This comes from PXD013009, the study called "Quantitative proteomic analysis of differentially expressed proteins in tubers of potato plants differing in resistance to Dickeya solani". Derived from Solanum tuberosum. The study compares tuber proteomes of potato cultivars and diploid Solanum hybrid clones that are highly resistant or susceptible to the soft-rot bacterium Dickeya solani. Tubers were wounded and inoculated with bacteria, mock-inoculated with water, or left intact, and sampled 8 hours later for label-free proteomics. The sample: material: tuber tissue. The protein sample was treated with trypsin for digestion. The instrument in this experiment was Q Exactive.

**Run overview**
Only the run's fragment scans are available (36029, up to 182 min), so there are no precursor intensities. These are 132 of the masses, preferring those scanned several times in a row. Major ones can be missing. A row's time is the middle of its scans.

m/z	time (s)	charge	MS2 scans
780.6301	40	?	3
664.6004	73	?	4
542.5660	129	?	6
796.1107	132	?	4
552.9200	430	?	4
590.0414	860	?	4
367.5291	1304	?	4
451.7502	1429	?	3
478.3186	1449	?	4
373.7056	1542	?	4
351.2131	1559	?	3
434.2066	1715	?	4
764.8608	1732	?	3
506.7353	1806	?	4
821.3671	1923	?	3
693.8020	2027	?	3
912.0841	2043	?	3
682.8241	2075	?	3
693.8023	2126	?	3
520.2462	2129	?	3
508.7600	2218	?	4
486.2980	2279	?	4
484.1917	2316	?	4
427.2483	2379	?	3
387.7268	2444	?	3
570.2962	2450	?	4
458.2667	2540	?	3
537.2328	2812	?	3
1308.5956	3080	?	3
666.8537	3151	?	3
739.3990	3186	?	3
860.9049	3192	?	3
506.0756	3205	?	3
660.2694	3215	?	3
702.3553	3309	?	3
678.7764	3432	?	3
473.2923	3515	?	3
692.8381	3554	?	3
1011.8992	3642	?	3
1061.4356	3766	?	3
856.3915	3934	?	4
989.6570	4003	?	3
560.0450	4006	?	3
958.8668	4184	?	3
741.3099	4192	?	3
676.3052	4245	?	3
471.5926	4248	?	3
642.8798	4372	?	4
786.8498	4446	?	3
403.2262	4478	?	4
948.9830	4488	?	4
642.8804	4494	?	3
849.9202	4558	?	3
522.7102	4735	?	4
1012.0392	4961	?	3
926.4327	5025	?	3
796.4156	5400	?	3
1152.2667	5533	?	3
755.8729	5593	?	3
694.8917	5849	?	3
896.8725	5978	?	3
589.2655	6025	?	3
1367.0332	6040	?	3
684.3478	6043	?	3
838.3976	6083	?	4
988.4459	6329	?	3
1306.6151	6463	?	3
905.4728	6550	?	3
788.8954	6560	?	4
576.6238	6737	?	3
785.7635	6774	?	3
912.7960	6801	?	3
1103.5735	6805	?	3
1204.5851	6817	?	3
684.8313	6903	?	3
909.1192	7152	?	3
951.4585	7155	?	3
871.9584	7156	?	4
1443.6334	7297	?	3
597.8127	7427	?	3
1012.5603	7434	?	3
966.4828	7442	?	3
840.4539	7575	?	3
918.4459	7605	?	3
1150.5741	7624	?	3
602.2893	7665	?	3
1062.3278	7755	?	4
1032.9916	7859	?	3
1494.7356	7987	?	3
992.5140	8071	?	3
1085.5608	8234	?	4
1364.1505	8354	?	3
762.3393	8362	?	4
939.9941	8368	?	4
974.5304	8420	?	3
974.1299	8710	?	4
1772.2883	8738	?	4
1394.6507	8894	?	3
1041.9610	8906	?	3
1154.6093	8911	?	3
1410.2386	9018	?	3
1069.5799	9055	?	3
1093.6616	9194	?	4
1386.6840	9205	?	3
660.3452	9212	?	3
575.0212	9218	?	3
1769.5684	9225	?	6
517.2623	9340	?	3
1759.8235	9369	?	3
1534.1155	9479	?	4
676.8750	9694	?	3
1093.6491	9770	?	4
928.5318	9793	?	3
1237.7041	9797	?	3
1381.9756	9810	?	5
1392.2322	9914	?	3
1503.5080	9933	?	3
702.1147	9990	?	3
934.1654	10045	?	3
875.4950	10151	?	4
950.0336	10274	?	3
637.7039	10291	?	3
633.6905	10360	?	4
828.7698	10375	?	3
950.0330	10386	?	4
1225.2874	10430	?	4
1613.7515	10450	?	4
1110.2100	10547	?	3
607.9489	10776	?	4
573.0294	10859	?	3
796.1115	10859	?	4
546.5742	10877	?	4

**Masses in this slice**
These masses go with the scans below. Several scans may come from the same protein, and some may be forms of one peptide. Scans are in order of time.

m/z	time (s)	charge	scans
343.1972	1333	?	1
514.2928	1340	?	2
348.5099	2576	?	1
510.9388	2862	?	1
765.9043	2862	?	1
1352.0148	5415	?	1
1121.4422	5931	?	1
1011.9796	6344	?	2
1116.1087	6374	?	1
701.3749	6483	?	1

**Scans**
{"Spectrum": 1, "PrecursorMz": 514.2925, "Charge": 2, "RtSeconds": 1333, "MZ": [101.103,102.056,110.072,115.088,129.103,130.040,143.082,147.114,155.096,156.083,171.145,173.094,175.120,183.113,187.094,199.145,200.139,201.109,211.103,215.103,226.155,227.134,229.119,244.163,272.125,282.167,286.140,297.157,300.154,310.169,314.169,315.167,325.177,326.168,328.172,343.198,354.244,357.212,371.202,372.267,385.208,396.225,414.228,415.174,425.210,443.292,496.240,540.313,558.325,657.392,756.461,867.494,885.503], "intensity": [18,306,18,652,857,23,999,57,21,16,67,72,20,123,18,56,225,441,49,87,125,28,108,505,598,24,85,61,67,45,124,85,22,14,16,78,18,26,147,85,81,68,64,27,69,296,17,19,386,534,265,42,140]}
Labelled peaks: 147.114 (y1) | 244.163 (y2) | 372.267 (y3) | 443.292 (y4) | 558.325 (y5) | 657.392 (y6) | 756.461 (y7) | 885.503 (y8) | 143.082 (b2) | 272.125 (b3) | 129.103 (y1-H2O) | 226.155 (y2-H2O) | 540.313 (y5-H2O) | 867.494 (y8-H2O) | 115.088 (a2) | 199.145 (int. VV) | 200.139 (int. AK) | 215.103 (int. VD) | 229.119 (int. EV) | 286.140 (int. VDA) | 300.154 (int. AEV) | 314.169 (int. VVD) | 315.167 (int. DAK) | 385.208 (int. VVDA) | 102.056 (E immonium)
Candidate peptides:
- AAEVVDAKPK | high, 99%
From: Co-chaperone protein p23 (M1AT67)

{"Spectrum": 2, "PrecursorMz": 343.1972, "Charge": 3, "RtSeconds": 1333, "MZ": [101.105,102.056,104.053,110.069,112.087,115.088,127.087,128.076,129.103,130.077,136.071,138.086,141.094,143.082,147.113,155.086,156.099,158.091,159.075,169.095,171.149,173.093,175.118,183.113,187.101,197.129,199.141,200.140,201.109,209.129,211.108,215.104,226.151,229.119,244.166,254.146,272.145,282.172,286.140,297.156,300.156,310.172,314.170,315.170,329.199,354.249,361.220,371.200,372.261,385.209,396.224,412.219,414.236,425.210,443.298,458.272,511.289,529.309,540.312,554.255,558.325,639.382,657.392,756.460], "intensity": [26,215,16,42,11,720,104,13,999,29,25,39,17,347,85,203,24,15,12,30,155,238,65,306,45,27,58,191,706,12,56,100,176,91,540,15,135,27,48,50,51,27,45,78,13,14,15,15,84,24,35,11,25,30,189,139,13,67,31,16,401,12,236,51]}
The same neutral mass as scan 1, at another charge and at about the same time. Recurring here: that scan's b2, y1, y2, y3, y4, y5, y6 and y7.
Labelled peaks: 147.113 (y1) | 244.166 (y2) | 372.261 (y3) | 443.298 (y4) | 558.325 (y5) | 657.392 (y6) | 329.199 (y6²⁺) | 756.460 (y7) | 143.082 (b2) | 129.103 (y1-H2O) | 354.249 (y3-H2O) | 540.312 (y5-H2O) | 639.382 (y6-H2O) | 115.088 (a2) | 286.140 (int. VDA) | 300.156 (int. AEV) | 314.170 (int. VVD) | 385.209 (int. VVDA) | 412.219 (int. DAKP) | 414.236 (int. VDAK) | 102.056 (E immonium)
Candidate peptides:
- AAEVVDAKPK | high, 99%
From: Co-chaperone protein p23 (M1AT67)

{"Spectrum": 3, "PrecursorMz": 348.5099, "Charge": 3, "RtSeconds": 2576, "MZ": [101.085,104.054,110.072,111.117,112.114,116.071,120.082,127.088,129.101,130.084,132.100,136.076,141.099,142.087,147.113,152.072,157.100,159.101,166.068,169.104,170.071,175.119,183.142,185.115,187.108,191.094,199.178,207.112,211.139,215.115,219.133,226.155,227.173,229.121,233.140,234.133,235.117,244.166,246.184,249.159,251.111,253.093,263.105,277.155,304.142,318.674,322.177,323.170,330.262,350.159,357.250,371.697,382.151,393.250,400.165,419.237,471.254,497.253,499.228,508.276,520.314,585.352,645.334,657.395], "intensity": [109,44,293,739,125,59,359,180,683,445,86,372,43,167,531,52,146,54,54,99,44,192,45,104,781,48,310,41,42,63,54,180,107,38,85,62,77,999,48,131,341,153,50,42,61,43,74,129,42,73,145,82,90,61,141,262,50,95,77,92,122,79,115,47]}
Labelled peaks: 147.113 (y1) | 246.184 (y2) | 393.250 (y3) | 508.276 (y4) | 645.334 (y5) | 323.170 (y5²⁺) | 371.697 (y6²⁺) | 129.101 (y1-H2O) | 130.084 (y1-NH3) | 187.108 (a2) | 499.228 (int. HDFV) | 110.072 (H immonium) | 120.082 (F immonium)
Candidate peptides:
- DVSPHDFVK | high, 99%
From: 40S ribosomal protein S19 (KY290_010620, A0ABQ7VYB0)

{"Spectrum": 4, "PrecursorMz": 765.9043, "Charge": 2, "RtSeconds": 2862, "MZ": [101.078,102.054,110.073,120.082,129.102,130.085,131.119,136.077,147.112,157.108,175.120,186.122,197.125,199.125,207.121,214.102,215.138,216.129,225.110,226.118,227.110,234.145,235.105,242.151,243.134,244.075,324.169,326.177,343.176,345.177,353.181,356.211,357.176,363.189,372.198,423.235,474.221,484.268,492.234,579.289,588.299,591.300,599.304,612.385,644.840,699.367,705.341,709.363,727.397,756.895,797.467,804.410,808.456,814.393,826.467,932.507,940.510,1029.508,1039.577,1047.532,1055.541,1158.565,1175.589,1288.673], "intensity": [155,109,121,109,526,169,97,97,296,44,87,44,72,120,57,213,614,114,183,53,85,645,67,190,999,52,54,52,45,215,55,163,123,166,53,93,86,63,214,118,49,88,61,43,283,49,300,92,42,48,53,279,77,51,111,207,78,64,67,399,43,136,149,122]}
Labelled peaks: 147.112 (y1) | 234.145 (y2) | 363.189 (y3) | 492.234 (y4) | 591.300 (y5) | 705.341 (y6) | 804.410 (y7) | 932.507 (y8) | 1047.532 (y9) | 1175.589 (y10) | 588.299 (y10²⁺) | 1288.673 (y11) | 644.840 (y11²⁺) | 709.363 (y12²⁺) | 243.134 (b2) | 599.304 (b5) | 727.397 (b6) | 826.467 (b7) | 940.510 (b8) | 1039.577 (b9) | 129.102 (y1-H2O) | 130.085 (y1-NH3) | 345.177 (y3-H2O) | 474.221 (y4-H2O) | 1158.565 (y10-NH3) | 579.289 (y10-H2O²⁺) | 808.456 (b7-H2O) | 215.138 (a2) | 756.895 (p-H2O²⁺) | 242.151 (int. LQ) | 357.176 (int. LQD) | 102.054 (E immonium)
Candidate peptides:
- LELQDKVNVEESK | high, 99%
From: Co-chaperone protein p23 (M1AT67)

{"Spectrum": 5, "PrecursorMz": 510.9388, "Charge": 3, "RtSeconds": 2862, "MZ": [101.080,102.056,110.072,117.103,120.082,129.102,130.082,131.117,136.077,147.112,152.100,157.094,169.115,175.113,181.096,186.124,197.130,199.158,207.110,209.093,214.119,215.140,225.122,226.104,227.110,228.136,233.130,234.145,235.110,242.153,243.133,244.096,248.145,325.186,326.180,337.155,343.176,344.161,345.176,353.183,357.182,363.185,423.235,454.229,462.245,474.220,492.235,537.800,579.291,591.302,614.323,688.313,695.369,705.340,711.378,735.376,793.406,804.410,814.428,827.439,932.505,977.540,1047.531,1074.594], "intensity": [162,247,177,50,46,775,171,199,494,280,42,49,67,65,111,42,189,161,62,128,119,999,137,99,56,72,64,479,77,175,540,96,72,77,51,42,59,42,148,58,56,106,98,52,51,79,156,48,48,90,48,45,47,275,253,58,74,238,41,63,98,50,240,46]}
The same neutral mass as scan 4, at another charge and at about the same time. Shared peaks include scan 4's y1, y2, y3, y5, y6, y7, y8 and y9.
Labelled peaks: 147.112 (y1) | 234.145 (y2) | 363.185 (y3) | 591.302 (y5) | 705.340 (y6) | 804.410 (y7) | 932.505 (y8) | 1047.531 (y9) | 243.133 (b2) | 129.102 (y1-H2O) | 345.176 (y3-H2O) | 474.220 (y4-H2O) | 688.313 (y6-NH3) | 579.291 (y10-H2O²⁺) | 225.122 (b2-H2O) | 462.245 (b8-NH3²⁺) | 215.140 (a2) | 186.124 (int. VN-CO) | 214.119 (int. VN) | 102.056 (E immonium)
Candidate peptides:
- LELQDKVNVEESK | high, 99%
From: Co-chaperone protein p23 (M1AT67)

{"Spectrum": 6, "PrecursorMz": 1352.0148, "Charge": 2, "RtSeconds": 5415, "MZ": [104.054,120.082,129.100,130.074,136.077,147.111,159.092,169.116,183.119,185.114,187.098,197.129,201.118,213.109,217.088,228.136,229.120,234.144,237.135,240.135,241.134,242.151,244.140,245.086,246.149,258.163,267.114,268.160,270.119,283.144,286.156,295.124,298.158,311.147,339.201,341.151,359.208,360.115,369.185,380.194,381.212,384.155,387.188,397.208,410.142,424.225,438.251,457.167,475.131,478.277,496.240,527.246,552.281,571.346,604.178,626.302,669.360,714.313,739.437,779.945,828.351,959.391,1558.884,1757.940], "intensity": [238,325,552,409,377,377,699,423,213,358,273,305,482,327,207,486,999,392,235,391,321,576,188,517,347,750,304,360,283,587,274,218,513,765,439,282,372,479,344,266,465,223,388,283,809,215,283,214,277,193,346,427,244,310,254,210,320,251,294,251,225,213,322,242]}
Labelled peaks: 147.111 (y1) | 234.144 (y2) | 381.212 (y3) | 496.240 (y4) | 714.313 (y6) | 828.351 (y7) | 959.391 (y8) | 286.156 (b2) | 129.100 (y1-H2O) | 258.163 (a2) | 104.054 (M immonium) | 120.082 (F immonium) | 159.092 (W immonium)
Candidate peptides:
- WVDEDDEPDAGPGDMDMNSMDFSK | fairly high, 90%
From: Co-chaperone protein p23 (M1AT67)

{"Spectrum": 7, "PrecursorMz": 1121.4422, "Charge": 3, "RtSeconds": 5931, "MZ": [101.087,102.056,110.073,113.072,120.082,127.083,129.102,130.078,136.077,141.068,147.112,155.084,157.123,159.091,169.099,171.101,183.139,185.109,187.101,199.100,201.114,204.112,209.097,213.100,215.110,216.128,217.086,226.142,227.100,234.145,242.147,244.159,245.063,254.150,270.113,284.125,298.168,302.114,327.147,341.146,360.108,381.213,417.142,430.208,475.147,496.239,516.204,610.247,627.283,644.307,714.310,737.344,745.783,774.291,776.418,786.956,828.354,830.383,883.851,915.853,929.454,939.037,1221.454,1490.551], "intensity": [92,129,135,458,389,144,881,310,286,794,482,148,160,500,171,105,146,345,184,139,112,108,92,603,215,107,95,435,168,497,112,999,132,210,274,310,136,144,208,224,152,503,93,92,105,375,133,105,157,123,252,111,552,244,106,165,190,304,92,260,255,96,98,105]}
Compared with scan 6, the neutral mass is about 659.29 Da heavier. Shared peaks include that scan's y1, y2, y3, y4, y6 and y7.
Labelled peaks: 147.112 (y1) | 234.145 (y2) | 381.213 (y3) | 496.239 (y4) | 627.283 (y5) | 714.310 (y6) | 828.354 (y7) | 1221.454 (y10) | 1490.551 (y13) | 745.783 (y13²⁺) | 774.291 (y14²⁺) | 915.853 (y17²⁺) | 516.204 (b4) | 644.307 (b5) | 830.383 (b6) | 929.454 (b7) | 129.102 (y1-H2O) | 610.247 (y5-NH3) | 883.851 (y17-CH4SO²⁺) | 284.125 (int. PDA) | 341.146 (int. PDAG) | 417.142 (int. DWD) | 430.208 (int. WDK) | 102.056 (E immonium) | 120.082 (F immonium) | 159.091 (W immonium)
Candidate peptides:
- VDWDKWVDEDDEPDAGPGDMDM[Oxidation]NSMDFSK | low, 55%
- VDWDKWVDEDDEPDAGPGDM[Oxidation]DMNSMDFSK | low, 45%
From: Co-chaperone protein p23 (M1AT67)

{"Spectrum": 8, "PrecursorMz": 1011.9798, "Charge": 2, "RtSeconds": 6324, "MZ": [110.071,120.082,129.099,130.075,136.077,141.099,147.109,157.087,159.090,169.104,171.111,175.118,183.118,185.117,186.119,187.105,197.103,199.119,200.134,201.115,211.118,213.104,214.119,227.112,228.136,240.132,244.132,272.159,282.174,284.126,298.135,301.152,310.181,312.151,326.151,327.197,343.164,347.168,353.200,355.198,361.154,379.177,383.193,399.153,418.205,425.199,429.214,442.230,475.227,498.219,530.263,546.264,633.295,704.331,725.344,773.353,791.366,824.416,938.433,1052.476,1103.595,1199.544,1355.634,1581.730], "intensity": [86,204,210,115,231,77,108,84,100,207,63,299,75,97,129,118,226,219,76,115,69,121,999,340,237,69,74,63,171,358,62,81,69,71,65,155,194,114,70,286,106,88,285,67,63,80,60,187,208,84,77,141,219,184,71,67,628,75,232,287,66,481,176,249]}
Labelled peaks: 175.118 (y1) | 347.168 (y3) | 418.205 (y4) | 475.227 (y5) | 546.264 (y6) | 633.295 (y7) | 704.331 (y8) | 791.366 (y9) | 938.433 (y10) | 1052.476 (y11) | 1199.544 (y12) | 1355.634 (y14) | 1581.730 (y16) | 214.119 (b2) | 442.230 (b4) | 725.344 (b7) | 824.416 (b8) | 773.353 (y9-H2O) | 425.199 (b4-NH3) | 228.136 (int. NL) | 284.126 (int. PEG) | 343.164 (int. NLD) | 383.193 (int. PEGV) | 399.153 (int. DPEG) | 530.263 (int. PEGVF) | 120.082 (F immonium)
Candidate peptides:
- VNLDPEGVFNFSASAGAGDR | high, 99%
From: Co-chaperone protein p23 (M1AT67)

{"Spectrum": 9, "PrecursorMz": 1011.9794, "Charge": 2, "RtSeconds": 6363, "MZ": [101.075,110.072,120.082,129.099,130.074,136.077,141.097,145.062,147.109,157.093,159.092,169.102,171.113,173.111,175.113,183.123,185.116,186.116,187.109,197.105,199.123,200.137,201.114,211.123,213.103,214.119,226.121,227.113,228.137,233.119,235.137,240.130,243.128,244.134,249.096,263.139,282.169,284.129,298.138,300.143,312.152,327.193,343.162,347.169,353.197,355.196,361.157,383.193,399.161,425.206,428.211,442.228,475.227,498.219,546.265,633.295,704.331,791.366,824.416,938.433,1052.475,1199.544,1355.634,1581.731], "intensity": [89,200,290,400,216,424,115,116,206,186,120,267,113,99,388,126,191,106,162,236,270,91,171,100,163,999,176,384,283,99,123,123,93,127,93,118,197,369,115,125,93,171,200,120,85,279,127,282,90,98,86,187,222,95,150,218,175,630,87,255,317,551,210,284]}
The same precursor as scan 8. The peaks in common include that scan's y7, y8, y9, y10, y11, y12, y14 and y16.
Labelled peaks: 347.169 (y3) | 475.227 (y5) | 546.265 (y6) | 633.295 (y7) | 704.331 (y8) | 791.366 (y9) | 938.433 (y10) | 1052.475 (y11) | 1199.544 (y12) | 1355.634 (y14) | 1581.731 (y16) | 214.119 (b2) | 442.228 (b4) | 824.416 (b8) | 425.206 (b4-NH3) | 343.162 (int. NLD) | 383.193 (int. PEGV) | 120.082 (F immonium)
Candidate peptides:
- VNLDPEGVFNFSASAGAGDR | high, 99%
From: Co-chaperone protein p23 (M1AT67)

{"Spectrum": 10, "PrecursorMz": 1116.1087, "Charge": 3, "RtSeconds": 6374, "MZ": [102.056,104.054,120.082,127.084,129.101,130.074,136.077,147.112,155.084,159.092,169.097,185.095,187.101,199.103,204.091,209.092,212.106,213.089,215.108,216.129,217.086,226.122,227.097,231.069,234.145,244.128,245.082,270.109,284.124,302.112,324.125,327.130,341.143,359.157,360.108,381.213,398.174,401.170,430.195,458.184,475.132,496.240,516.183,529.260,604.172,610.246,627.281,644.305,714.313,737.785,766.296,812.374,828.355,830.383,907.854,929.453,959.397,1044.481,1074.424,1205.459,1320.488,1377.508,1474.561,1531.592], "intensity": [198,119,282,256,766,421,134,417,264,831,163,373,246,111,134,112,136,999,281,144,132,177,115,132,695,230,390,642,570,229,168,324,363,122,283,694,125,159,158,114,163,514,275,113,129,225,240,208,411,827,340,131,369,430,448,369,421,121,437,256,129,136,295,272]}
Compared with scan 6, this peptide measures about 643.29 Da heavier. Recurring here: scan 6's y1, y2, y3, y4, y6, y7 and y8. Moved by the same mass: scan 6's b2 to 929.453 (b7 here).
Labelled peaks: 147.112 (y1) | 234.145 (y2) | 381.213 (y3) | 496.240 (y4) | 627.281 (y5) | 714.313 (y6) | 828.355 (y7) | 959.397 (y8) | 1074.424 (y9) | 1205.459 (y10) | 1320.488 (y11) | 1377.508 (y12) | 1474.561 (y13) | 737.785 (y13²⁺) | 1531.592 (y14) | 766.296 (y14²⁺) | 907.854 (y17²⁺) | 644.305 (b5) | 830.383 (b6) | 929.453 (b7) | 1044.481 (b8) | 129.101 (y1-H2O) | 812.374 (b6-H2O) | 213.089 (int. PD) | 244.128 (int. DK) | 270.109 (int. PGD) | 284.124 (int. PDA) | 302.112 (int. DW) | 327.130 (int. GPGD) | 341.143 (int. PDAG) | 475.132 (int. DEDD) | 102.056 (E immonium) | 104.054 (M immonium) | 120.082 (F immonium) | 159.092 (W immonium)
Candidate peptides:
- VDWDKWVDEDDEPDAGPGDMDMNSMDFSK | high, 99%
From: Co-chaperone protein p23 (M1AT67)

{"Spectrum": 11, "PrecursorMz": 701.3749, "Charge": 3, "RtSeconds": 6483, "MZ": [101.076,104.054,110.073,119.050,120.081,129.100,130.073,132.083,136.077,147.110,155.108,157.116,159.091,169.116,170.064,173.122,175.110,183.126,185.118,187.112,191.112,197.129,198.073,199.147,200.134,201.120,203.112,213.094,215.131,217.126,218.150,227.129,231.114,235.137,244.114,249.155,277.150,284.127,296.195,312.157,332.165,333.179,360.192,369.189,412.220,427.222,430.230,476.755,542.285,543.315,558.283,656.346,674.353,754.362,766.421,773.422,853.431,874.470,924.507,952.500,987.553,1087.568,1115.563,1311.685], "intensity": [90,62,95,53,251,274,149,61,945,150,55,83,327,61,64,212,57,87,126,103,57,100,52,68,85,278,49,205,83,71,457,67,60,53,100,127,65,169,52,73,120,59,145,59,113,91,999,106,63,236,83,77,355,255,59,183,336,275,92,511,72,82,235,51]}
Labelled peaks: 147.110 (y1) | 218.150 (y2) | 333.179 (y3) | 430.230 (y4) | 543.315 (y5) | 674.353 (y6) | 773.422 (y7) | 874.470 (y8) | 987.553 (y9) | 542.285 (b4) | 754.362 (b6) | 853.431 (b7) | 427.222 (b7²⁺) | 952.500 (b8) | 476.755 (b8²⁺) | 1115.563 (b9) | 558.283 (b9²⁺) | 201.120 (y2-NH3) | 412.220 (y4-H2O) | 656.346 (y6-H2O) | 1311.685 (b11-H2O) | 924.507 (a8) | 1087.568 (a9) | 231.114 (int. VM) | 312.157 (int. PDV) | 332.165 (int. TVM) | 369.189 (int. RPD) | 104.054 (M immonium) | 136.077 (Y immonium) | 159.091 (W immonium)
Candidate peptides:
- WAQRPDVVYLTVMLPDAK | high, 99%
From: Co-chaperone protein p23 (M1AT67)

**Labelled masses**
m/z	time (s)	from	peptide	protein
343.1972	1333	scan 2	AAEVVDAKPK	Co-chaperone protein p23 (M1AT67)
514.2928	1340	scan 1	AAEVVDAKPK	Co-chaperone protein p23 (M1AT67)
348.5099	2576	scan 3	DVSPHDFVK	40S ribosomal protein S19 (A0ABQ7VYB0)
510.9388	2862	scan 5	LELQDKVNVEESK	Co-chaperone protein p23 (M1AT67)
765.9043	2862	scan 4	LELQDKVNVEESK	Co-chaperone protein p23 (M1AT67)
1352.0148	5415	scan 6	WVDEDDEPDAGPGDMDMNSMDFSK	Co-chaperone protein p23 (M1AT67)
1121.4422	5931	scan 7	VDWDKWVDEDDEPDAGPGDMDM[Oxidation]NSMDFSK (site uncertain)	Co-chaperone protein p23 (M1AT67)
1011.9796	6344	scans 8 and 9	VNLDPEGVFNFSASAGAGDR	Co-chaperone protein p23 (M1AT67)
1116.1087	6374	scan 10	VDWDKWVDEDDEPDAGPGDMDMNSMDFSK	Co-chaperone protein p23 (M1AT67)
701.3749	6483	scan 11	WAQRPDVVYLTVMLPDAK	Co-chaperone protein p23 (M1AT67)

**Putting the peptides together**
- Scans 1, 2, 4, 5, 6, 7, 8, 9, 10 and 11: 6 peptides of Co-chaperone protein p23 (M1AT67). These scans cover residues 9-26, 30-49, 55-67, 103-131 and 215-224 of its 230 residues.